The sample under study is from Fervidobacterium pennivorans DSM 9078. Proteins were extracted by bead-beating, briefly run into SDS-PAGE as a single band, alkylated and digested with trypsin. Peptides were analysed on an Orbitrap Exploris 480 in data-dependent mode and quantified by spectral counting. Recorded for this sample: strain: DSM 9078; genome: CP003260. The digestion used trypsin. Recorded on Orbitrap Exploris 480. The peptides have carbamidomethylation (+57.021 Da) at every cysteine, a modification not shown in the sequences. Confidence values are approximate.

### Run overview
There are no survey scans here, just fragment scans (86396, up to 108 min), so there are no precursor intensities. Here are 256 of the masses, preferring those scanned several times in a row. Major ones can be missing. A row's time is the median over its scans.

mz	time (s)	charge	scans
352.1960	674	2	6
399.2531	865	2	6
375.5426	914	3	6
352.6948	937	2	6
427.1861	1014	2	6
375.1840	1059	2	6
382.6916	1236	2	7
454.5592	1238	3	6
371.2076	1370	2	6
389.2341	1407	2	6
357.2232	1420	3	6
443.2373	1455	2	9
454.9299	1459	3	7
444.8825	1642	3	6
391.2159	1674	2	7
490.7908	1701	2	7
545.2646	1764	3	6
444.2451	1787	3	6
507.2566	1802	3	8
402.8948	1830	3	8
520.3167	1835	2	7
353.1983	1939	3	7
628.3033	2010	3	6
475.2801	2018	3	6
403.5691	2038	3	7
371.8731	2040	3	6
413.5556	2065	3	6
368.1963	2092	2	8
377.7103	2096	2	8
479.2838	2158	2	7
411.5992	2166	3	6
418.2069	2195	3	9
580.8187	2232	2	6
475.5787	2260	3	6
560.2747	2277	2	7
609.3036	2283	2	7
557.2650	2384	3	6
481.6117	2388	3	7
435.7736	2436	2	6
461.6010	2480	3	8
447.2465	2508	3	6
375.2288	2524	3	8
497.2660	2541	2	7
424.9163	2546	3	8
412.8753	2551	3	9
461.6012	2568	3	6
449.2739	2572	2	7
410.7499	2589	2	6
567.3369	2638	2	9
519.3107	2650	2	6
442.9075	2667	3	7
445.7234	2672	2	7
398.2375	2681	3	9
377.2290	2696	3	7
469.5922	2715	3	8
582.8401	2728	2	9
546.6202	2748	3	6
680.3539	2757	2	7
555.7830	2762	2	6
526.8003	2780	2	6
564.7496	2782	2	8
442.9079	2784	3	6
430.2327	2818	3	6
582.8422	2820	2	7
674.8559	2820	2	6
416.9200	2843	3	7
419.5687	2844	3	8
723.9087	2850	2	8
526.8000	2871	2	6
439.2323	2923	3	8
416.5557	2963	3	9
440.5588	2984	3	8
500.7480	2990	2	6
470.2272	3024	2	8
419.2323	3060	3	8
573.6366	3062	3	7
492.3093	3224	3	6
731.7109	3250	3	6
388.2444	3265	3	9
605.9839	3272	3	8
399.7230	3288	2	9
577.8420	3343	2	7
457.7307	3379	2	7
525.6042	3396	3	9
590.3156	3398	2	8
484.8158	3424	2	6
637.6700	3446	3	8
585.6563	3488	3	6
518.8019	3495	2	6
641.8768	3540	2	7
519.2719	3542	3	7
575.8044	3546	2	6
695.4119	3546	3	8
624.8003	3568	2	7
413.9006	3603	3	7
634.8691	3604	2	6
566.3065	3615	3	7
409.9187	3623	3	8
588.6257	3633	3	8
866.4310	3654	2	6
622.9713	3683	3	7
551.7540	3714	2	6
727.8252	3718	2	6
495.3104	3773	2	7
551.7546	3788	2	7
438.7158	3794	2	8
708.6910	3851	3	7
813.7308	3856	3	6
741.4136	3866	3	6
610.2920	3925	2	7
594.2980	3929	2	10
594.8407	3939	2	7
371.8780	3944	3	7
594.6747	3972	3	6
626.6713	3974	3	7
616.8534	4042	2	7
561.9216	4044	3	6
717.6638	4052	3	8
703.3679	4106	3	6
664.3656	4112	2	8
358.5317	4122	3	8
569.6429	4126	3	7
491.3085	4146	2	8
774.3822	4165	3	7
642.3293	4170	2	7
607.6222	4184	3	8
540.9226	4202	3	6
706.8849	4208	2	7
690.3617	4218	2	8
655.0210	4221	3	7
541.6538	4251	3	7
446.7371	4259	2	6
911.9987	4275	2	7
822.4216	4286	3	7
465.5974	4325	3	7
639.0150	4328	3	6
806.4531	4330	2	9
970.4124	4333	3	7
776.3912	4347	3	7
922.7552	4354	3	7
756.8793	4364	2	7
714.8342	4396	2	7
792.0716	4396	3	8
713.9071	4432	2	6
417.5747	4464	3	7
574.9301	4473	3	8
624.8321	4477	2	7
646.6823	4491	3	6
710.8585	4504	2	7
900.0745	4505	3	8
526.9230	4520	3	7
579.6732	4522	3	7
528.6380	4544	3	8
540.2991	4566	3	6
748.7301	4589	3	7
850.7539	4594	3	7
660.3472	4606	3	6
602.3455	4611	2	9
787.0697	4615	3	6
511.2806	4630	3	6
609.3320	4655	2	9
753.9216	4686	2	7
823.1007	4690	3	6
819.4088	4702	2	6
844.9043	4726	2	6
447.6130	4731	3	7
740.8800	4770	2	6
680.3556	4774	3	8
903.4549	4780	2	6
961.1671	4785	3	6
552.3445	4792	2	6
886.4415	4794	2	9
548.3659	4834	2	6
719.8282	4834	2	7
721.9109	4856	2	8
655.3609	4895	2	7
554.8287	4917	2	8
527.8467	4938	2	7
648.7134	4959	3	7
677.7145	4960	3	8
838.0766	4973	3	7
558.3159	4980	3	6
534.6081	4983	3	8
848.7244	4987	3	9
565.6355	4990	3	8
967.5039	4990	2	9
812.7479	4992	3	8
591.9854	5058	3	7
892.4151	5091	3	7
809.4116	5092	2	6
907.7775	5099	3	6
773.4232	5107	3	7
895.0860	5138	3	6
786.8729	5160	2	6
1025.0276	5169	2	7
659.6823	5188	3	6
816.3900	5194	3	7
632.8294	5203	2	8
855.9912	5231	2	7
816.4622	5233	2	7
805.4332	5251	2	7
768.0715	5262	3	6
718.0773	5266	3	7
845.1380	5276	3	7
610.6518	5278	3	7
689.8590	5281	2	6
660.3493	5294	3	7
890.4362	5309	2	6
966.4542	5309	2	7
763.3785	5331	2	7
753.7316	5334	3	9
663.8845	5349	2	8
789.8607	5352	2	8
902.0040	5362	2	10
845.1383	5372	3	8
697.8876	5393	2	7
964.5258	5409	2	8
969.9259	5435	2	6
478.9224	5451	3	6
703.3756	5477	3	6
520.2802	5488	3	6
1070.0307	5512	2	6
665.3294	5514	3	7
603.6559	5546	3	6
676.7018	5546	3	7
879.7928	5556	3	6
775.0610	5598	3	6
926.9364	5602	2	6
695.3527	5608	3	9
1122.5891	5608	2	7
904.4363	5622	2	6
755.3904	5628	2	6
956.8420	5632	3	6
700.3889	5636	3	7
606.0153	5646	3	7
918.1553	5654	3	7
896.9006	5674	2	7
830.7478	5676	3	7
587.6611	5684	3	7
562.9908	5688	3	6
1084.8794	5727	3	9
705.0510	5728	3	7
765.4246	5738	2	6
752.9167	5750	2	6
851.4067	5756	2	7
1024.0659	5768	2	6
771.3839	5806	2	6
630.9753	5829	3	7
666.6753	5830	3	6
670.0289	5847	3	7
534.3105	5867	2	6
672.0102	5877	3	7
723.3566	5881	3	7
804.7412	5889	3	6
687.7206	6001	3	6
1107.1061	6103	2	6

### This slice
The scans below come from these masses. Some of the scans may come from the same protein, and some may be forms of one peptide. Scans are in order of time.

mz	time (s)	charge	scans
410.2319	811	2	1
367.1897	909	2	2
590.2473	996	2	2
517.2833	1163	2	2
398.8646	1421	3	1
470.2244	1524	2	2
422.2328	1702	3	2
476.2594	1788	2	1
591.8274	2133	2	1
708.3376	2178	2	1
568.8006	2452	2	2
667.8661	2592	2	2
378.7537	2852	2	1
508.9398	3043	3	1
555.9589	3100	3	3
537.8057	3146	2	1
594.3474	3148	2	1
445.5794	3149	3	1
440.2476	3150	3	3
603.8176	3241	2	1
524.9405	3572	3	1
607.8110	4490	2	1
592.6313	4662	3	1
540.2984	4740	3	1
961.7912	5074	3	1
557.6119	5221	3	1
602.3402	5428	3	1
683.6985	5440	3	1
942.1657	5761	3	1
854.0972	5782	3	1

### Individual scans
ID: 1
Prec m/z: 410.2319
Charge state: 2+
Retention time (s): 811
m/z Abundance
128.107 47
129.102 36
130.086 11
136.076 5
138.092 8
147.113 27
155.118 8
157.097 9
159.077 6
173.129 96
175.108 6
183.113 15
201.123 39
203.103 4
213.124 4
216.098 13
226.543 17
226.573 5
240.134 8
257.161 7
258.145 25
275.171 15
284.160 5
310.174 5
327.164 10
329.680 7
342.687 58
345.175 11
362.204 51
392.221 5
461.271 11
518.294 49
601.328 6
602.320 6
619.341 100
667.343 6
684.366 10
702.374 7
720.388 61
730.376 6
Peptide candidates: {"VTTGVSQK": "confident, 99%"}
Protein: Methyl-accepting chemotaxis protein (Ferpe_0367, H9UAG4)
Assigned peaks:
* 129.102 = y1-18
* 130.086 = y1-17
* 147.113 = y1
* 157.097 = internal GV
* 159.077 = internal TG
* 173.129 = a2
* 175.108 = internal TT-28
* 183.113 = b2-18
* 201.123 = b2
* 203.103 = internal TT
* 216.098 = internal SQ
* 257.161 = y2-18
* 258.145 = y2-17
* 275.171 = y2
* 284.160 = b3-18
* 310.174 = y6(2+)
* 345.175 = y3-17
* 362.204 = y3
* 461.271 = y4
* 518.294 = y5
* 601.328 = y6-18
* 602.320 = y6-17
* 619.341 = y6
* 702.374 = y7-18
* 720.388 = y7

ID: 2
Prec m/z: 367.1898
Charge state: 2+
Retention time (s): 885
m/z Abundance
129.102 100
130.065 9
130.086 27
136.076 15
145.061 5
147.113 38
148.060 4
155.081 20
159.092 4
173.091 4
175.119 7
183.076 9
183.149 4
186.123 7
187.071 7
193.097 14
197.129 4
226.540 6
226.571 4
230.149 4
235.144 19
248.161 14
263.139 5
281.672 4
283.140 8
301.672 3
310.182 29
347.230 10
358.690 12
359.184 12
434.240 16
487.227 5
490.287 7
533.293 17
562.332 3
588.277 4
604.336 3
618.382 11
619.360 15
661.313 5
Peptide candidates: {"EAGESLK": "fairly confident, 95%"}
Protein: Methyl-accepting chemotaxis protein (Ferpe_0367, H9UAG4)
Assigned peaks:
* 129.102 = y1-18
* 130.086 = y1-17
* 147.113 = y1
* 173.091 = a2
* 183.076 = b2-18
* 347.230 = y3
* 533.293 = y5
* 604.336 = y6

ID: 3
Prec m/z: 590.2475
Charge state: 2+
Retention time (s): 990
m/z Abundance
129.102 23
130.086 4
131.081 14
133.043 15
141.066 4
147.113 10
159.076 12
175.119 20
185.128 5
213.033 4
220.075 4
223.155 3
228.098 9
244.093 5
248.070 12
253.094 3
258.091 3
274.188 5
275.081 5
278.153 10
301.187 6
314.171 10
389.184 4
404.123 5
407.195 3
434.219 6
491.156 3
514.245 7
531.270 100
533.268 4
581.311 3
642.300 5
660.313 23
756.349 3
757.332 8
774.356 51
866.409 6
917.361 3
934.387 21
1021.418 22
Peptide candidates: unknown

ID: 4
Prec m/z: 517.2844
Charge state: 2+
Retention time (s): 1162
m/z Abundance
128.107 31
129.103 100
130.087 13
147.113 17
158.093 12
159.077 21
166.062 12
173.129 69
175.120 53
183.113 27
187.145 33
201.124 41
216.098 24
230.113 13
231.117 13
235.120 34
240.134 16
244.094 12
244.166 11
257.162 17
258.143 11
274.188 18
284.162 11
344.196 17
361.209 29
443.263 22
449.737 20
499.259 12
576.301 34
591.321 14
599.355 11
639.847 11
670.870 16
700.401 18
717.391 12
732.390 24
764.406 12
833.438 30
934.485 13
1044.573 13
Compared with scan 1, this peptide measures about 214.11 Da heavier. Recurring here: that scan's b2. Shifted by that mass: scan 1's y1 to 361.209 (y3 here), y3 to 576.301 (y5 here), y5 to 732.390 (y7 here), y6 to 833.438 (y8 here), y7 to 934.485 (y9 here).
Peptide candidates: {"VTTGVSQKVD": "fairly confident, 90%"}
Protein: Methyl-accepting chemotaxis protein (Ferpe_0367, H9UAG4)
Assigned peaks:
* 173.129 = a2
* 183.113 = b2-18
* 201.124 = b2
* 284.162 = b3-18
* 344.196 = internal SQK
* 361.209 = y3
* 443.263 = internal VSQK
* 576.301 = y5
* 732.390 = y7
* 833.438 = y8
* 934.485 = y9

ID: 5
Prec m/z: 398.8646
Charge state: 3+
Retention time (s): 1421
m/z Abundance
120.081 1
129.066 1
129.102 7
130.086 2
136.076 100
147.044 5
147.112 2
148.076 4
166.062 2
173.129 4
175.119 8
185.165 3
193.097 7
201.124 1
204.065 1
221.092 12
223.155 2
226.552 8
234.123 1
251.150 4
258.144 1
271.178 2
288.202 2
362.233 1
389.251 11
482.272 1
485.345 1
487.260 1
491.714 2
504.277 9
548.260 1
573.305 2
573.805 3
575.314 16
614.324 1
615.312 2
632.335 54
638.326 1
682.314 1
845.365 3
Peptide candidates: {"VLHYDEYQK": "confident, 99%"}
Protein: (P)ppGpp synthetase, RelA/SpoT family (Ferpe_1362, H9UD45)
Assigned peaks:
* 129.102 = y1-18
* 130.086 = y1-17
* 136.076 = imm. Y
* 147.112 = y1
* 185.165 = a2
* 258.144 = y2-17
* 491.714 = y7(2+)
* 548.260 = y8(2+)
* 845.365 = y6
Further peaks fit a co-eluting peptide: YGADTLR/2 at m/z 398.20, with y1 175.119, b2 221.092, y2 288.202, y3 389.251, y4 504.277, y5 575.314, y6 632.335

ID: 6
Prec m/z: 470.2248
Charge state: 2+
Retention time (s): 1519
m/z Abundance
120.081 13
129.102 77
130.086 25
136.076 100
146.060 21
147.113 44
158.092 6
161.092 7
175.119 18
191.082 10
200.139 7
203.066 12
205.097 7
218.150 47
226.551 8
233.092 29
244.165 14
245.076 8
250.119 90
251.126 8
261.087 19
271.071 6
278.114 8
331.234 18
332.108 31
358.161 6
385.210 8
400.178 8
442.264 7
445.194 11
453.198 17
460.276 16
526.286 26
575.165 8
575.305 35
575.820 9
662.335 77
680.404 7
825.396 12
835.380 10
Peptide candidates: {"NYSDELAK": "confident, 99%"}
Protein: Methyl-accepting chemotaxis protein (Ferpe_0367, H9UAG4)
Assigned peaks:
* 129.102 = y1-18
* 130.086 = y1-17
* 136.076 = imm. Y
* 147.113 = y1
* 200.139 = y2-18
* 203.066 = internal SD
* 218.150 = y2
* 245.076 = internal DE
* 250.119 = a2
* 261.087 = b2-17
* 278.114 = b2
* 331.234 = y3
* 332.108 = internal SDE
* 358.161 = internal DEL
* 442.264 = y4-18
* 445.194 = internal SDEL
* 460.276 = y4
* 575.305 = y5
* 662.335 = y6
* 825.396 = y7

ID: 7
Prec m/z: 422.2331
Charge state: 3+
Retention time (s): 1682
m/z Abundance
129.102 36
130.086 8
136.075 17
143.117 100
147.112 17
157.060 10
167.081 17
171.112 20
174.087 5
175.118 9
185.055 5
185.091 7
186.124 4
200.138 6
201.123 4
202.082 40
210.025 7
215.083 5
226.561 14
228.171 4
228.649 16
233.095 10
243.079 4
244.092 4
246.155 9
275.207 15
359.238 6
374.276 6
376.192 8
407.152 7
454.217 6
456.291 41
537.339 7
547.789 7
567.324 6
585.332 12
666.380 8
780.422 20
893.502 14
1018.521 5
Peptide candidates: {"AVSNLNEYVKK": "confident, 99%"}
Protein: Methyl-accepting chemotaxis protein (Ferpe_0367, H9UAG4)
Assigned peaks:
* 129.102 = y1-18
* 130.086 = y1-17
* 136.075 = imm. Y
* 143.117 = a2
* 147.112 = y1
* 171.112 = b2
* 174.087 = internal SN-28
* 202.082 = internal SN
* 228.171 = internal VK
* 244.092 = internal NE
* 275.207 = y2
* 374.276 = y3
* 407.152 = internal NEY
* 537.339 = y4
* 547.789 = y9(2+)
* 666.380 = y5
* 780.422 = y6
* 893.502 = y7

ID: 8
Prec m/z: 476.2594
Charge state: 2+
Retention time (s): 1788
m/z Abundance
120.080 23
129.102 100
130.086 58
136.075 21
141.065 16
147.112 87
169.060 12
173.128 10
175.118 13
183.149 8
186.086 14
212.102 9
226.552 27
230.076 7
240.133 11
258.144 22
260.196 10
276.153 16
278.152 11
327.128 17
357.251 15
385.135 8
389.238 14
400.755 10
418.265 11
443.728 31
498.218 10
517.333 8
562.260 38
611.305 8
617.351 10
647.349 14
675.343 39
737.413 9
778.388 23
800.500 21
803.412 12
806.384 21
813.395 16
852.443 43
Peptide candidates: {"VDGYVATVK": "confident, 99%"}
Protein: Methyl-accepting chemotaxis protein (Ferpe_0367, H9UAG4)
Assigned peaks:
* 129.102 = y1-18
* 130.086 = y1-17
* 136.075 = imm. Y
* 147.112 = y1
* 418.265 = y4
* 517.333 = y5
* 737.413 = y7
* 852.443 = y8

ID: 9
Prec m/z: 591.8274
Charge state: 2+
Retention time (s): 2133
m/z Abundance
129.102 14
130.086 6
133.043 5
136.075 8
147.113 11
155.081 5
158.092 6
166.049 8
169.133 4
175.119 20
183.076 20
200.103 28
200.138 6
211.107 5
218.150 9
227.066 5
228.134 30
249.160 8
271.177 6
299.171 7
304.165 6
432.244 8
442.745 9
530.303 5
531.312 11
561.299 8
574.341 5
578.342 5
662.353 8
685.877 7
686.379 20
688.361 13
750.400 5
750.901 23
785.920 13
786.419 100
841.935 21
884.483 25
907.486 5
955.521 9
Peptide candidates: {"INAPVGNIEQK": "fairly confident, 90%"}
Protein: (P)ppGpp synthetase, RelA/SpoT family (Ferpe_1362, H9UD45)
Assigned peaks:
* 129.102 = y1-18
* 130.086 = y1-17
* 147.113 = y1
* 200.138 = a2
* 211.107 = b2-17
* 228.134 = b2
* 271.177 = a3
* 299.171 = b3
* 442.745 = y8(2+)
* 688.361 = y6
* 884.483 = y8
* 955.521 = y9

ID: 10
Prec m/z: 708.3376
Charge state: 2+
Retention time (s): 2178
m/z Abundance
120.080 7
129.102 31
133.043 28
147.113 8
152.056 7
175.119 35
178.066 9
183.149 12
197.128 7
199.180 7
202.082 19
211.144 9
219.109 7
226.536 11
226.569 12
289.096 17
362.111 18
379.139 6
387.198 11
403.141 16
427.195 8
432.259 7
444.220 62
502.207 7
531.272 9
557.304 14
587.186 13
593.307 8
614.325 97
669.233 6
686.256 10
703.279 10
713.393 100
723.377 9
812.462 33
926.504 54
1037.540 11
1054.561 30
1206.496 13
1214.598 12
Peptide candidates: {"SNCQNVVGLGPDR": "confident, 99%"}
Protein: (P)ppGpp synthetase, RelA/SpoT family (Ferpe_1362, H9UD45)
Assigned peaks:
* 133.043 = imm. C(cam)
* 175.119 = y1
* 202.082 = b2
* 289.096 = internal CQ
* 362.111 = b3
* 387.198 = y3
* 403.141 = internal NCQ
* 427.195 = y4-17
* 444.220 = y4
* 502.207 = internal CQNV
* 557.304 = y5
* 587.186 = b5-17
* 614.325 = y6
* 686.256 = b6-17
* 703.279 = b6
* 713.393 = y7
* 812.462 = y8
* 926.504 = y9
* 1037.540 = y10-17
* 1054.561 = y10
* 1214.598 = y11

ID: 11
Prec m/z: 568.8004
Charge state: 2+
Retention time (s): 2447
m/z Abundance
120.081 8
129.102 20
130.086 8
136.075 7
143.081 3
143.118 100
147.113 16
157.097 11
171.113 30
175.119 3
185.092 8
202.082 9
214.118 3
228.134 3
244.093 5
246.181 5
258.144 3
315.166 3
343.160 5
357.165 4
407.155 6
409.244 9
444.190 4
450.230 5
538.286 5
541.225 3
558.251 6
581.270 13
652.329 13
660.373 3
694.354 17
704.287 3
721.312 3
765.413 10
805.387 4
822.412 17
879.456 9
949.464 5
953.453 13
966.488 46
Relative to scan 7, this peptide measures about 128.09 Da lighter. Shared peaks include that scan's b2 and y1. Moved by the same mass: that scan's y3 to 246.181 (y2 here), y4 to 409.244 (y3 here), y5 to 538.286 (y4 here), y6 to 652.329 (y5 here), y7 to 765.413 (y6 here).
Peptide candidates: {"AVSNLNEYVK": "confident, 99%"}
Protein: Methyl-accepting chemotaxis protein (Ferpe_0367, H9UAG4)
Assigned peaks:
* 129.102 = y1-18
* 130.086 = y1-17
* 136.075 = imm. Y
* 143.118 = a2
* 147.113 = y1
* 171.113 = b2
* 202.082 = internal SN
* 228.134 = internal NL
* 244.093 = internal NE
* 246.181 = y2
* 258.144 = b3
* 315.166 = internal SNL
* 407.155 = internal NEY
* 409.244 = y3
* 538.286 = y4
* 652.329 = y5
* 765.413 = y6
* 879.456 = y7
* 949.464 = y8-17
* 966.488 = y8
Further peaks fit a co-eluting peptide: SPMQIMSSTR/2 at m/z 569.27, with y1 175.119, b2 185.092, b4 444.190, y4 450.230, y5 581.270, y6 694.354, y7 822.412, y8 953.453

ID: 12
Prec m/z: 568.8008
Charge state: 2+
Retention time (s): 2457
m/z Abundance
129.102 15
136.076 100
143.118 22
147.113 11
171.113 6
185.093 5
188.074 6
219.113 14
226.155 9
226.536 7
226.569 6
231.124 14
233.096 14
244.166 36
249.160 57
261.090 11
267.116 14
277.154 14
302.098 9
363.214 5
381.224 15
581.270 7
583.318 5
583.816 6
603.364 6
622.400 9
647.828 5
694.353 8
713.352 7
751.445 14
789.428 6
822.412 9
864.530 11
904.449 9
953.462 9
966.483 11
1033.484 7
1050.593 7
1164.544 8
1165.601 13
The same precursor as scan 11 and at about the same time. Recurring here: scan 11's b2, y1 and y8.
Peptide candidates: {"AVSNLNEYVK": "tentative, 60%"}
Protein: Methyl-accepting chemotaxis protein (Ferpe_0367, H9UAG4), if the peptide is right
Assigned peaks:
* 129.102 = y1-18
* 136.076 = imm. Y
* 143.118 = a2
* 147.113 = y1
* 171.113 = b2
* 966.483 = y8
Further peaks fit a co-eluting peptide: LYMEDGEIELKHPK/3 at m/z 567.95, with y2 244.166, b2 277.154, y3 381.224, y5 622.400, y6 751.445, y7 864.530, y9 1050.593

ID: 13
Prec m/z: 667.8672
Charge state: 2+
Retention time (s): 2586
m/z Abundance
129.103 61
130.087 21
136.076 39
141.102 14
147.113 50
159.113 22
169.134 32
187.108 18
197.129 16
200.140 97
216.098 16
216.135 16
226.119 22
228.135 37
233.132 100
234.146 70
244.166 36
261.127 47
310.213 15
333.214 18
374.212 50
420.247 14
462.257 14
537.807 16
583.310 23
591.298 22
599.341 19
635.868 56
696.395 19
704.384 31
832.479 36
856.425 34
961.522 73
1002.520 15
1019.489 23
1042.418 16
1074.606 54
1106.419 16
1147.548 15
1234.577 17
Peptide candidates: {"M[Oxidation]LIEKIEEVSK": "confident, 99%"}
Protein: Methyl-accepting chemotaxis protein (Ferpe_0367, H9UAG4)
Assigned peaks:
* 129.103 = y1-18
* 130.087 = y1-17
* 147.113 = y1
* 197.129 = b2-64
* 216.135 = y2-18
* 233.132 = a2
* 234.146 = y2
* 261.127 = b2
* 310.213 = b3-64
* 333.214 = y3
* 374.212 = b3
* 462.257 = y4
* 537.807 = y9(2+)
* 591.298 = y5
* 635.868 = p-64(2+)
* 704.384 = y6
* 832.479 = y7
* 961.522 = y8
* 1002.520 = b8
* 1074.606 = y9
Further peaks fit a co-eluting peptide: VSGAYCIYATTK/2 at m/z 667.33, with b2 187.108, y4 420.247, y5 583.310, y6 696.395, y7 856.425, y8 1019.489, y10 1147.548, y11 1234.577

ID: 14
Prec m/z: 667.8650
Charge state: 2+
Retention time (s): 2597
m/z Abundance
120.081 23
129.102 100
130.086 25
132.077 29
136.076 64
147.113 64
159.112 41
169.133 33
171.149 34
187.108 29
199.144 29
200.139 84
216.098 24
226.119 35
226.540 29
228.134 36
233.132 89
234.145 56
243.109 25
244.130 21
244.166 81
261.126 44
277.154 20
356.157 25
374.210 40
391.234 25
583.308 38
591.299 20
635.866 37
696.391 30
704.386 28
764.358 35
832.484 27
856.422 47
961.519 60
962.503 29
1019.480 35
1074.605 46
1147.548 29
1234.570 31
The same precursor as scan 13 and at about the same time. Shared peaks include that scan's b3, y1, y2, y5, y6, y7, y8 and y9.
Peptide candidates: {"M[Oxidation]LIEKIEEVSK": "confident, 99%"}
Protein: Methyl-accepting chemotaxis protein (Ferpe_0367, H9UAG4)
Assigned peaks:
* 129.102 = y1-18
* 130.086 = y1-17
* 147.113 = y1
* 233.132 = a2
* 234.145 = y2
* 261.126 = b2
* 374.210 = b3
* 591.299 = y5
* 635.866 = p-64(2+)
* 704.386 = y6
* 832.484 = y7
* 961.519 = y8
* 1074.605 = y9
Further peaks fit a co-eluting peptide: VSGAYCIYATTK/2 at m/z 667.33, with b2 187.108, b3 244.130, y5 583.308, y6 696.391, y7 856.422, y8 1019.480, y10 1147.548, y11 1234.570

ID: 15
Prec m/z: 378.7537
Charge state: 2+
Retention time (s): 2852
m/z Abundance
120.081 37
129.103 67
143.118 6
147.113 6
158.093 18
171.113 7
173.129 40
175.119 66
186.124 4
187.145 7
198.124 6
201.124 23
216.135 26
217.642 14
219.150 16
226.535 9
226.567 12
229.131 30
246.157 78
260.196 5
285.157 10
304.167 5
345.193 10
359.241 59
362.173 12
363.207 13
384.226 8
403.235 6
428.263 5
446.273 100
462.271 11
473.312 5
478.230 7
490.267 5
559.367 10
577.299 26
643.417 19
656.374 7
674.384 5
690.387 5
Peptide candidates: {"LGINVIK": "fairly confident, 90%"}
Protein: (P)ppGpp synthetase, RelA/SpoT family (Ferpe_1362, H9UD45)
Assigned peaks:
* 129.103 = y1-18
* 143.118 = a2
* 147.113 = y1
* 171.113 = b2
* 260.196 = y2
* 473.312 = y4
* 643.417 = y6
Further peaks fit a co-eluting peptide: SKFVDLSIAR/3 at m/z 379.22, with y1 175.119, b2 216.135, y2 246.157, y3 359.241, y4 446.273, b4 462.271, b5 577.299, y6 674.384, b6 690.387

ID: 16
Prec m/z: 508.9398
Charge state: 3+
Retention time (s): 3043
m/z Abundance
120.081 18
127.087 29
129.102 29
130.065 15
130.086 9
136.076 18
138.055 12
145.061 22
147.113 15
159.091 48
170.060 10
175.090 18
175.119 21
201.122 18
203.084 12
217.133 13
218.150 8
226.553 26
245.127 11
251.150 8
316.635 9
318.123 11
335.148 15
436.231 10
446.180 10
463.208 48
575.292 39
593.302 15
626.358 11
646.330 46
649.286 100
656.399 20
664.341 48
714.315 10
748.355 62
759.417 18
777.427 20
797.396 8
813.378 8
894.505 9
Peptide candidates: {"SGEPFITHPIEVAK": "fairly confident, 90%"}
Protein: (P)ppGpp synthetase, RelA/SpoT family (Ferpe_1362, H9UD45)
Assigned peaks:
* 120.081 = imm. F
* 129.102 = y1-18
* 130.086 = y1-17
* 145.061 = b2
* 147.113 = y1
* 201.122 = y2-17
* 218.150 = y2
* 626.358 = y11(2+)
* 656.399 = y6
* 894.505 = y8
Further peaks fit a co-eluting peptide: EVLHNAIVWQCR/3 at m/z 508.93, with y1 175.119, y2 335.148, y3 463.208, b5 593.302, y4 649.286, b6 664.341, y5 748.355, b7 777.427

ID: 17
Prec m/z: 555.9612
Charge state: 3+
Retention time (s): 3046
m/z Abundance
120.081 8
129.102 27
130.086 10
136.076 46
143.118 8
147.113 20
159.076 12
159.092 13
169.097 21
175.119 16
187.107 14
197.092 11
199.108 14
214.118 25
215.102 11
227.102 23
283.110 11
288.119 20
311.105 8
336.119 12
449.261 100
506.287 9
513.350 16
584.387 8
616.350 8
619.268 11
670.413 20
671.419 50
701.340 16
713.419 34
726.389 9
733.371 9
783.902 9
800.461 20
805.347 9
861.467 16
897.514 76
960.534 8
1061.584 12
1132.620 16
Peptide candidates: {"VDGYVATVKEAGESLK": "confident, 99%"}
Protein: Methyl-accepting chemotaxis protein (Ferpe_0367, H9UAG4)
Assigned peaks:
* 129.102 = y1-18
* 130.086 = y1-17
* 136.076 = imm. Y
* 147.113 = y1
* 187.107 = a2
* 197.092 = b2-18
* 215.102 = b2
* 336.119 = internal DGY
* 616.350 = y12(2+)
* 726.389 = y14(2+)
* 733.371 = y7
* 783.902 = y15(2+)
* 861.467 = y8
* 960.534 = y9
* 1061.584 = y10
* 1132.620 = y11

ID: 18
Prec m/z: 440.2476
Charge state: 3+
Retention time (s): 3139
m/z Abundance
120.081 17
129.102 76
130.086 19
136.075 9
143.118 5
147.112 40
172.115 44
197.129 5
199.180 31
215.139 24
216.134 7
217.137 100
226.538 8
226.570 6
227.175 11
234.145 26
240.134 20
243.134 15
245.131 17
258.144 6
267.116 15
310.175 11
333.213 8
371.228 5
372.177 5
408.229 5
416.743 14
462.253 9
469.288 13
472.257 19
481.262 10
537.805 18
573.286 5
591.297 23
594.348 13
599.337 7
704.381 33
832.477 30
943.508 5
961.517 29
Compared with scan 14, this peptide measures about 15.99 Da lighter. The peaks in common include that scan's y1, y2, y5, y6, y7 and y8. Moved by the same mass: scan 14's b2 to 245.131.
Peptide candidates: {"MLIEKIEEVSK": "confident, 99%"}
Protein: Methyl-accepting chemotaxis protein (Ferpe_0367, H9UAG4)
Assigned peaks:
* 129.102 = y1-18
* 130.086 = y1-17
* 147.112 = y1
* 199.180 = internal LI-28
* 215.139 = internal IE-28
* 216.134 = y2-18
* 217.137 = a2
* 227.175 = internal LI
* 234.145 = y2
* 240.134 = internal EK-18
* 243.134 = internal IE
* 245.131 = b2
* 258.144 = internal EK
* 333.213 = y3
* 371.228 = internal IEK
* 372.177 = internal IEE
* 408.229 = y7-17(2+)
* 416.743 = y7(2+)
* 462.253 = y4
* 472.257 = y8-18(2+)
* 481.262 = y8(2+)
* 537.805 = y9(2+)
* 573.286 = y5-18
* 591.297 = y5
* 594.348 = y10(2+)
* 704.381 = y6
* 832.477 = y7
* 943.508 = y8-18
* 961.517 = y8

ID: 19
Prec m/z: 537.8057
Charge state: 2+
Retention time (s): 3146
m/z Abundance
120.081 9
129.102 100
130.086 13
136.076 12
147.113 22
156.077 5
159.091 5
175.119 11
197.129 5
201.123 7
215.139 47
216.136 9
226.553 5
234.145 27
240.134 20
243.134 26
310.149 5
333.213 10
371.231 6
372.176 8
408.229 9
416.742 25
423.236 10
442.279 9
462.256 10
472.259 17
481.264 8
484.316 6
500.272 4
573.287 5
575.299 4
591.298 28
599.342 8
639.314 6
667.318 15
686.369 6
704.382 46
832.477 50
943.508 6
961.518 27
Relative to scan 18, this peptide measures about 244.12 Da lighter. The peaks in common include that scan's y3, y4, y5, y6, y7, y7(2+), y8 and y8(2+).
Peptide candidates: {"IEKIEEVSK": "confident, 99%"}
Protein: Methyl-accepting chemotaxis protein (Ferpe_0367, H9UAG4)
Assigned peaks:
* 129.102 = y1-18
* 130.086 = y1-17
* 147.113 = y1
* 215.139 = a2
* 216.136 = y2-18
* 234.145 = y2
* 243.134 = b2
* 333.213 = y3
* 371.231 = b3
* 372.176 = internal IEE
* 408.229 = y7-17(2+)
* 416.742 = y7(2+)
* 462.256 = y4
* 472.259 = y8-18(2+)
* 481.264 = y8(2+)
* 484.316 = b4
* 500.272 = internal EKIE
* 573.287 = y5-18
* 591.298 = y5
* 686.369 = y6-18
* 704.382 = y6
* 832.477 = y7
* 943.508 = y8-18
* 961.518 = y8

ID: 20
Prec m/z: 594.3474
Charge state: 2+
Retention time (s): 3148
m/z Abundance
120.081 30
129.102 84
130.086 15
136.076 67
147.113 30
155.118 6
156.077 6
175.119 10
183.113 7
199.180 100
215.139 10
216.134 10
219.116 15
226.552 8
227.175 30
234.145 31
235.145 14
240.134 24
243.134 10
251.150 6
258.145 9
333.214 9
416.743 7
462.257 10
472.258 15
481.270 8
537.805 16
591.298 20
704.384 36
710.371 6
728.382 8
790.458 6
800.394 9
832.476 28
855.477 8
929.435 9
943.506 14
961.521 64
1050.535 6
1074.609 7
Relative to scan 19, the neutral mass is about 113.08 Da heavier. Shared peaks include that scan's y3, y4, y5, y6, y7, y7(2+), y8 and y8(2+).
Peptide candidates: {"LIEKIEEVSK": "confident, 99%"}
Protein: Methyl-accepting chemotaxis protein (Ferpe_0367, H9UAG4)
Assigned peaks:
* 129.102 = y1-18
* 130.086 = y1-17
* 147.113 = y1
* 199.180 = a2
* 215.139 = internal IE-28
* 216.134 = y2-18
* 227.175 = b2
* 234.145 = y2
* 240.134 = internal EK-18
* 243.134 = internal IE
* 258.145 = internal EK
* 333.214 = y3
* 416.743 = y7(2+)
* 462.257 = y4
* 472.258 = y8-18(2+)
* 481.270 = y8(2+)
* 537.805 = y9(2+)
* 591.298 = y5
* 704.384 = y6
* 832.476 = y7
* 855.477 = b7
* 943.506 = y8-18
* 961.521 = y8
* 1074.609 = y9

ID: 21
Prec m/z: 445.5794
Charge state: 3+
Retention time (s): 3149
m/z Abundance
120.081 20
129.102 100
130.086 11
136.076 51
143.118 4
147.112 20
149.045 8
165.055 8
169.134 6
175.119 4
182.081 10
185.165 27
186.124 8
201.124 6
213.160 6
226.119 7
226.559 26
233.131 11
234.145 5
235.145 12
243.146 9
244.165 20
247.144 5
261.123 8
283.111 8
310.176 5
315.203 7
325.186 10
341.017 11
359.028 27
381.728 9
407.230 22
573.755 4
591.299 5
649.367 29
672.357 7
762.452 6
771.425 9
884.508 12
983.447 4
The same neutral mass as scan 14, in a different charge state, but 9 min later. The peaks in common include that scan's b2, y1, y2 and y5.
Peptide candidates: {"M[Oxidation]LIEKIEEVSK": "fairly confident, 90%"}
Protein: Methyl-accepting chemotaxis protein (Ferpe_0367, H9UAG4)
Assigned peaks:
* 129.102 = y1-18
* 130.086 = y1-17
* 147.112 = y1
* 233.131 = a2
* 234.145 = y2
* 261.123 = b2
* 315.203 = y3-18
* 591.299 = y5

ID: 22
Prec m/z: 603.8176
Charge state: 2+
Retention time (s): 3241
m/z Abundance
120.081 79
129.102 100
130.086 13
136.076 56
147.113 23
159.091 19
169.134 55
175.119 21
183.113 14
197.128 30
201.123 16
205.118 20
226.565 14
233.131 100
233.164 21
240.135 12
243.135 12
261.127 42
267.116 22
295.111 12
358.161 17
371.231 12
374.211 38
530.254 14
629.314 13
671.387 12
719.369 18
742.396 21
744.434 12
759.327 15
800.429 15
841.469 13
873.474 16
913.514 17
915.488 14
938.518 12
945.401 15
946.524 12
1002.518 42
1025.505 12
Against scan 13, this peptide measures about 128.10 Da lighter. Recurring here: scan 13's b2, b3 and b8. Moved by the same mass: scan 13's y3 to 205.118 (y2 here).
Peptide candidates: {"M[Oxidation]LIEKIEEVS": "confident, 99%"}
Protein: Methyl-accepting chemotaxis protein (Ferpe_0367, H9UAG4)
Assigned peaks:
* 197.128 = b2-64
* 205.118 = y2
* 233.131 = a2
* 261.127 = b2
* 358.161 = internal EEV
* 371.231 = internal IEK
* 374.211 = b3
* 744.434 = b6
* 873.474 = b7
* 938.518 = b8-64
* 1002.518 = b8

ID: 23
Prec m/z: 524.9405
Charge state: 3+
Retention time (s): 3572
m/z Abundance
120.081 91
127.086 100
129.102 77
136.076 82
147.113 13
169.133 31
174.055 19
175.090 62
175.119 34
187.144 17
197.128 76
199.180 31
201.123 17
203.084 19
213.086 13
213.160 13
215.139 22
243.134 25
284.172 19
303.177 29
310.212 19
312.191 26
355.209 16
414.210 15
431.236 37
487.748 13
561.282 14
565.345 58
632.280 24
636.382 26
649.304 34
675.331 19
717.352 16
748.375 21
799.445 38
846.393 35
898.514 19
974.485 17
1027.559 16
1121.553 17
Peptide candidates: {"AMETLEVYAPIAHK": "confident, 99%"}
Protein: (P)ppGpp synthetase, RelA/SpoT family (Ferpe_1362, H9UD45)
Assigned peaks:
* 129.102 = y1-18
* 136.076 = imm. Y
* 147.113 = y1
* 175.090 = a2
* 203.084 = b2
* 284.172 = y2
* 355.209 = y3
* 565.345 = y5
* 636.382 = y6
* 799.445 = y7
* 898.514 = y8
* 1027.559 = y9

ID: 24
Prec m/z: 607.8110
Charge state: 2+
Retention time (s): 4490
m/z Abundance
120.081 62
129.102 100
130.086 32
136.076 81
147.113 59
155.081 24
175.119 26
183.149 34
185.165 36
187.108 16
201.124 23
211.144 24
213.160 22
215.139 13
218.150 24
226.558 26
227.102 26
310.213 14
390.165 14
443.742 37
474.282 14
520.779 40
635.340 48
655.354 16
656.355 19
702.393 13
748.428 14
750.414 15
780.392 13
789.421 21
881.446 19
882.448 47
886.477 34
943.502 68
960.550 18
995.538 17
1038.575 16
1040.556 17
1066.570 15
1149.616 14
Peptide candidates: {"SSPGPSLDWLR": "confident, 99%"}
Protein: (P)ppGpp synthetase, RelA/SpoT family (Ferpe_1362, H9UD45)
Assigned peaks:
* 175.119 = y1
* 443.742 = y7(2+)
* 474.282 = y3
* 520.779 = y9(2+)
* 702.393 = y5
* 789.421 = y6
* 886.477 = y7
* 943.502 = y8
* 1040.556 = y9

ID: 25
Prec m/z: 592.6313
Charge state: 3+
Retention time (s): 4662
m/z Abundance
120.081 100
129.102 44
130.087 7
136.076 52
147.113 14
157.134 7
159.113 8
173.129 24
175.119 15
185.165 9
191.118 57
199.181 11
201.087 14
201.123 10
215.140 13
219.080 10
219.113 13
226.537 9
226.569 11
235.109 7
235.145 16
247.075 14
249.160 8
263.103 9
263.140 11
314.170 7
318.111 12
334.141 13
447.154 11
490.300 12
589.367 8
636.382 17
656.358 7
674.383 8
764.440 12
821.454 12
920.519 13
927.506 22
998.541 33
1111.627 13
Peptide candidates: {"AFDMAEIAYQGLYRK": "confident, 99%"}
Protein: (P)ppGpp synthetase, RelA/SpoT family (Ferpe_1362, H9UD45)
Assigned peaks:
* 120.081 = imm. F
* 129.102 = y1-18
* 130.087 = y1-17
* 136.076 = imm. Y
* 147.113 = y1
* 191.118 = a2
* 201.087 = internal AE
* 219.080 = internal DM-28
* 219.113 = b2
* 235.109 = internal AY
* 247.075 = internal DM
* 263.103 = internal FD
* 314.170 = internal AEI
* 318.111 = internal DMA
* 334.141 = b3
* 447.154 = internal DMAE
* 636.382 = y5
* 656.358 = y11(2+)
* 764.440 = y6
* 927.506 = y7
* 998.541 = y8
* 1111.627 = y9

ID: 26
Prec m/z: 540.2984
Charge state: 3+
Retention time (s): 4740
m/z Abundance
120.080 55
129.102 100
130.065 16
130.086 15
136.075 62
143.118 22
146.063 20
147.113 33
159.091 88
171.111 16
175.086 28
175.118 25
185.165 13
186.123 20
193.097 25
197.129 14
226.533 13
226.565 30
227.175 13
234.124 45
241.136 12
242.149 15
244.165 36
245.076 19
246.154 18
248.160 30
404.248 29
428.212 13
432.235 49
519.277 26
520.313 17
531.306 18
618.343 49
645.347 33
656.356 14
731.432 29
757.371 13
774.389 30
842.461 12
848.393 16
Peptide candidates: {"NFGKEIAQIVDGVTK": "fairly confident, 90%"}
Protein: (P)ppGpp synthetase, RelA/SpoT family (Ferpe_1362, H9UD45)
Assigned peaks:
* 120.080 = imm. F
* 129.102 = y1-18
* 130.086 = y1-17
* 147.113 = y1
* 234.124 = a2
* 248.160 = y2
* 404.248 = y4
* 519.277 = y5
* 618.343 = y6
* 731.432 = y7
* 842.461 = y8-17

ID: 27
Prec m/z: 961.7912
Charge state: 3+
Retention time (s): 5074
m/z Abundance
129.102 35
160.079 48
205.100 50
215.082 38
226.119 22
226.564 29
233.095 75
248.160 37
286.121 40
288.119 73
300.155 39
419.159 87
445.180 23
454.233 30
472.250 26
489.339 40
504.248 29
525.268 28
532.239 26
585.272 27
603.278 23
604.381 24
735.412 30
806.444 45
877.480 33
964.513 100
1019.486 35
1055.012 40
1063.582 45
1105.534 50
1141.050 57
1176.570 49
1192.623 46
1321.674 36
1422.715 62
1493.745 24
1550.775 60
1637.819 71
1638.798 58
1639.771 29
Peptide candidates: {"MTADLAATAE[Methyl]EQSGATEEVSAAMDKITK": "tentative, 45%", "MTADLAATAEE[Methyl]QSGATEEVSAAMDKITK": "tentative, 45%"}
Protein: Methyl-accepting chemotaxis protein (Ferpe_0367, H9UAG4)
Assigned peaks, taking the likeliest candidate:
* 129.102 = y1-18
* 205.100 = a2
* 215.082 = b2-18
* 233.095 = b2
* 248.160 = y2
* 286.121 = b3-18
* 288.119 = internal TAD
* 300.155 = internal ADL
* 419.159 = b4
* 489.339 = y4
* 504.248 = a5
* 532.239 = b5
* 585.272 = b6-18
* 603.278 = b6
* 735.412 = y6
* 806.444 = y7
* 877.480 = y8
* 964.513 = y9
* 1019.486 = y19(2+)
* 1055.012 = y20(2+)
* 1063.582 = y10
* 1105.534 = y21(2+)
* 1141.050 = y22(2+)
* 1176.570 = y23(2+)
* 1192.623 = y11
* 1321.674 = y12
* 1422.715 = y13
* 1493.745 = y14
* 1550.775 = y15
* 1637.819 = y16

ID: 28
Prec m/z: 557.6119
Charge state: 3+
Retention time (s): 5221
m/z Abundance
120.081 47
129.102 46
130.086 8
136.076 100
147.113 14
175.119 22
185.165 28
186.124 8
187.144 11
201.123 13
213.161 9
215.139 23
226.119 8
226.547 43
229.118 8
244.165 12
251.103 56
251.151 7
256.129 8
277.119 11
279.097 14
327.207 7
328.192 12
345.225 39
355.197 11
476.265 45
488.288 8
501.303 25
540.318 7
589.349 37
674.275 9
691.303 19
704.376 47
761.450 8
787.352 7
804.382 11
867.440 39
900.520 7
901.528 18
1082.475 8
Peptide candidates: {"GKDFNELYDLMGLR": "confident, 99%"}
Protein: (P)ppGpp synthetase, RelA/SpoT family (Ferpe_1362, H9UD45)
Assigned peaks:
* 120.081 = imm. F
* 136.076 = imm. Y
* 175.119 = y1
* 186.124 = b2
* 201.123 = internal DL-28
* 229.118 = internal DL
* 251.103 = internal YD-28
* 279.097 = internal YD
* 345.225 = y3
* 476.265 = y4
* 589.349 = y5
* 674.275 = b6-17
* 691.303 = b6
* 704.376 = y6
* 804.382 = b7
* 867.440 = y7
* 1082.475 = b9

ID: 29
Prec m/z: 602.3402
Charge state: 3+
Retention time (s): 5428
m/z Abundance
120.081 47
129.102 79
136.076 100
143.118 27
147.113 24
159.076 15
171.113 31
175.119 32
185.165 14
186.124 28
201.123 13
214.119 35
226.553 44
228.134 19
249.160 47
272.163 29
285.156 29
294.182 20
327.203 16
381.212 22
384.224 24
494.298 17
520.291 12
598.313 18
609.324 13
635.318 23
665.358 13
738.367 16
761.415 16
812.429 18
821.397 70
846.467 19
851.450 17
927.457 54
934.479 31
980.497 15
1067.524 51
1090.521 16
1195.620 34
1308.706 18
Compared with scan 15, this peptide measures about 1048.51 Da heavier. The peaks in common include that scan's b2 and y1. Shifted by that mass: that scan's y2 to 1308.706 (y11 here).
Peptide candidates: {"LGINVIKSELEDLSFK": "confident, 99%"}
Protein: (P)ppGpp synthetase, RelA/SpoT family (Ferpe_1362, H9UD45)
Assigned peaks:
* 120.081 = imm. F
* 129.102 = y1-18
* 143.118 = a2
* 147.113 = y1
* 171.113 = b2
* 285.156 = internal GIN
* 294.182 = y2
* 327.203 = internal INV
* 381.212 = y3
* 384.224 = internal GINV
* 494.298 = y4
* 598.313 = y10(2+)
* 609.324 = y5
* 738.367 = y6
* 761.415 = y13(2+)
* 846.467 = y15(2+)
* 851.450 = y7
* 980.497 = y8
* 1067.524 = y9
* 1195.620 = y10
* 1308.706 = y11
Further peaks fit a co-eluting peptide: TGLLWDITMR/2 at m/z 603.32, with b2 159.076, y1 175.119, y4 520.291, y5 635.318, y6 821.397, y7 934.479

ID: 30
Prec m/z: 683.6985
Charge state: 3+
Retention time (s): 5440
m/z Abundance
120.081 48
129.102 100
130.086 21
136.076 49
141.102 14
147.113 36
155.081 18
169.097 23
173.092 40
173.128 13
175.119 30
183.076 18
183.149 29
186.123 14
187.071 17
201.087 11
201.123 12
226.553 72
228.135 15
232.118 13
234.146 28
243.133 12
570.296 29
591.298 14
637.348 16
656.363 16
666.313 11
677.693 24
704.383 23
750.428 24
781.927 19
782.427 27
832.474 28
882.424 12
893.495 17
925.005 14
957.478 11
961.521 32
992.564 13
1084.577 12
Relative to scan 13, this peptide measures about 714.35 Da heavier. The peaks in common include that scan's y1, y2, y5, y6, y7 and y8.
Peptide candidates: {"EAGESLKM[Oxidation]LIEKIEEVSK": "fairly confident, 90%"}
Protein: Methyl-accepting chemotaxis protein (Ferpe_0367, H9UAG4)
Assigned peaks:
* 129.102 = y1-18
* 130.086 = y1-17
* 147.113 = y1
* 173.092 = a2
* 183.076 = b2-18
* 201.087 = b2
* 234.146 = y2
* 591.298 = y5
* 677.693 = p-18(3+)
* 704.383 = y6
* 832.474 = y7
* 925.005 = y16(2+)
* 957.478 = b9-18
* 961.521 = y8

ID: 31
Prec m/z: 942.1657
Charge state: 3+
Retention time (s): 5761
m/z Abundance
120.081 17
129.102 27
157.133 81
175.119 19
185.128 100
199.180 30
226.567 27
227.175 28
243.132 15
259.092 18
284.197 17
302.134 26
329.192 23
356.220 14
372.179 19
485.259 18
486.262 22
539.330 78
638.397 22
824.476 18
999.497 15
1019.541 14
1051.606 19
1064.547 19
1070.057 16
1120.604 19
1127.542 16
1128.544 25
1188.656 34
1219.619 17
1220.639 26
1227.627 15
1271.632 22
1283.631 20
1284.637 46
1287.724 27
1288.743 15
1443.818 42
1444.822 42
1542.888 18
Peptide candidates: {"AIVSDVTTCYTAVGVVHNLWVPLPGR": "confident, 99%"}
Protein: (P)ppGpp synthetase, RelA/SpoT family (Ferpe_1362, H9UD45)
Assigned peaks:
* 157.133 = a2
* 175.119 = y1
* 185.128 = b2
* 284.197 = b3
* 302.134 = internal VSD
* 329.192 = y3
* 539.330 = y5
* 638.397 = y6
* 824.476 = y7
* 1019.541 = y18(2+)
* 1051.606 = y9
* 1070.057 = y19(2+)
* 1188.656 = y10
* 1227.627 = y22(2+)
* 1287.724 = y11
* 1443.818 = y13
* 1444.822 = y13 iso1
* 1542.888 = y14
Further peaks fit a co-eluting peptide: ILEELGVEDTAM[Oxidation]YLLR/2 at m/z 940.99, with b2 227.175, b3 356.220, b4 485.259, y9 1127.542, y11 1283.631

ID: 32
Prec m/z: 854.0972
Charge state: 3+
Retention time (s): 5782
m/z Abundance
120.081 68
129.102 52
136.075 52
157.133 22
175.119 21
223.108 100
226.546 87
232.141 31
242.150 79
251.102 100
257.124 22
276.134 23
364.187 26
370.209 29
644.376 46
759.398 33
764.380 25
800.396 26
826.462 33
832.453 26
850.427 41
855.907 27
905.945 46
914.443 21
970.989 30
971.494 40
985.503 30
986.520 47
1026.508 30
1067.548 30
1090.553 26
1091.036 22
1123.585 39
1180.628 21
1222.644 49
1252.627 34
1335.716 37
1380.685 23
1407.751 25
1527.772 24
Peptide candidates: {"SYIQQLQTAFQEHNIDALVEGR": "confident, 99%"}
Protein: (P)ppGpp synthetase, RelA/SpoT family (Ferpe_1362, H9UD45)
Assigned peaks:
* 120.081 = imm. F
* 136.075 = imm. Y
* 175.119 = y1
* 223.108 = a2
* 232.141 = y2
* 242.150 = internal IQ
* 251.102 = b2
* 257.124 = internal QQ
* 276.134 = internal FQ
* 364.187 = b3
* 370.209 = internal IQQ
* 644.376 = y6
* 759.398 = y7
* 764.380 = y13(2+)
* 850.427 = y15(2+)
* 905.945 = y16-17(2+)
* 914.443 = y16(2+)
* 970.989 = y17(2+)
* 971.494 = y17(2+) iso1
* 986.520 = y9
* 1026.508 = y18-17(2+)
* 1090.553 = y19-17(2+)
* 1123.585 = y10
* 1252.627 = y11
* 1380.685 = y12
* 1527.772 = y13

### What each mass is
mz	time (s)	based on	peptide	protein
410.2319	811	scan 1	VTTGVSQK	Methyl-accepting chemotaxis protein (H9UAG4)
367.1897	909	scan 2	EAGESLK	Methyl-accepting chemotaxis protein (H9UAG4)
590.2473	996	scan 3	no label	-
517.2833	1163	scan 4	VTTGVSQKVD	Methyl-accepting chemotaxis protein (H9UAG4)
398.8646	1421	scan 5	VLHYDEYQK	(P)ppGpp synthetase, RelA/SpoT family (H9UD45)
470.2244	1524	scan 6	NYSDELAK	Methyl-accepting chemotaxis protein (H9UAG4)
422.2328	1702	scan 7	AVSNLNEYVKK	Methyl-accepting chemotaxis protein (H9UAG4)
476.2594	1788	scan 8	VDGYVATVK	Methyl-accepting chemotaxis protein (H9UAG4)
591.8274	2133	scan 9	INAPVGNIEQK	(P)ppGpp synthetase, RelA/SpoT family (H9UD45)
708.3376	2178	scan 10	SNCQNVVGLGPDR	(P)ppGpp synthetase, RelA/SpoT family (H9UD45)
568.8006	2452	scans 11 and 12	AVSNLNEYVK	Methyl-accepting chemotaxis protein (H9UAG4)
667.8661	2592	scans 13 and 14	M[Oxidation]LIEKIEEVSK	Methyl-accepting chemotaxis protein (H9UAG4)
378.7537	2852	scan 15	LGINVIK	(P)ppGpp synthetase, RelA/SpoT family (H9UD45)
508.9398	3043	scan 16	SGEPFITHPIEVAK	(P)ppGpp synthetase, RelA/SpoT family (H9UD45)
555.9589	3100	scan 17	VDGYVATVKEAGESLK	Methyl-accepting chemotaxis protein (H9UAG4)
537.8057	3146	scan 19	IEKIEEVSK	Methyl-accepting chemotaxis protein (H9UAG4)
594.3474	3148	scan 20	LIEKIEEVSK	Methyl-accepting chemotaxis protein (H9UAG4)
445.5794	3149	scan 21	M[Oxidation]LIEKIEEVSK	Methyl-accepting chemotaxis protein (H9UAG4)
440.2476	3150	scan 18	MLIEKIEEVSK	Methyl-accepting chemotaxis protein (H9UAG4)
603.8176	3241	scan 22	M[Oxidation]LIEKIEEVS	Methyl-accepting chemotaxis protein (H9UAG4)
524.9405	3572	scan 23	AMETLEVYAPIAHK	(P)ppGpp synthetase, RelA/SpoT family (H9UD45)
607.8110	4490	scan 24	SSPGPSLDWLR	(P)ppGpp synthetase, RelA/SpoT family (H9UD45)
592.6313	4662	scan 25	AFDMAEIAYQGLYRK	(P)ppGpp synthetase, RelA/SpoT family (H9UD45)
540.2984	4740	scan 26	NFGKEIAQIVDGVTK	(P)ppGpp synthetase, RelA/SpoT family (H9UD45)
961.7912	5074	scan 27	MTADLAATAE[Methyl]EQSGATEEVSAAMDKITK (site uncertain)	Methyl-accepting chemotaxis protein (H9UAG4)
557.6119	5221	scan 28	GKDFNELYDLMGLR	(P)ppGpp synthetase, RelA/SpoT family (H9UD45)
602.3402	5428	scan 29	LGINVIKSELEDLSFK	(P)ppGpp synthetase, RelA/SpoT family (H9UD45)
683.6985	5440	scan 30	EAGESLKM[Oxidation]LIEKIEEVSK	Methyl-accepting chemotaxis protein (H9UAG4)
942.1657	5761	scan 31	AIVSDVTTCYTAVGVVHNLWVPLPGR	(P)ppGpp synthetase, RelA/SpoT family (H9UD45)
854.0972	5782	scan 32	SYIQQLQTAFQEHNIDALVEGR	(P)ppGpp synthetase, RelA/SpoT family (H9UD45)

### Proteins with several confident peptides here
- Scans 1, 2, 4, 6, 7, 8, 11, 13, 14, 17, 18, 19, 20, 21, 22, 27 and 30: 14 peptides of Methyl-accepting chemotaxis protein (Ferpe_0367, H9UAG4). These scans cover residues 551-613 and 641-659 of its 662 residues. Scan 12 may belong here too.
- Scans 5, 9, 10, 15, 16, 23, 24, 25, 26, 28, 29, 31 and 32: 13 peptides of (P)ppGpp synthetase, RelA/SpoT family (Ferpe_1362, H9UD45). These scans cover residues 64-92, 128-142, 146-156, 203-241, 259-280, 295-334, 490-500 and 643-655 of its 743 residues.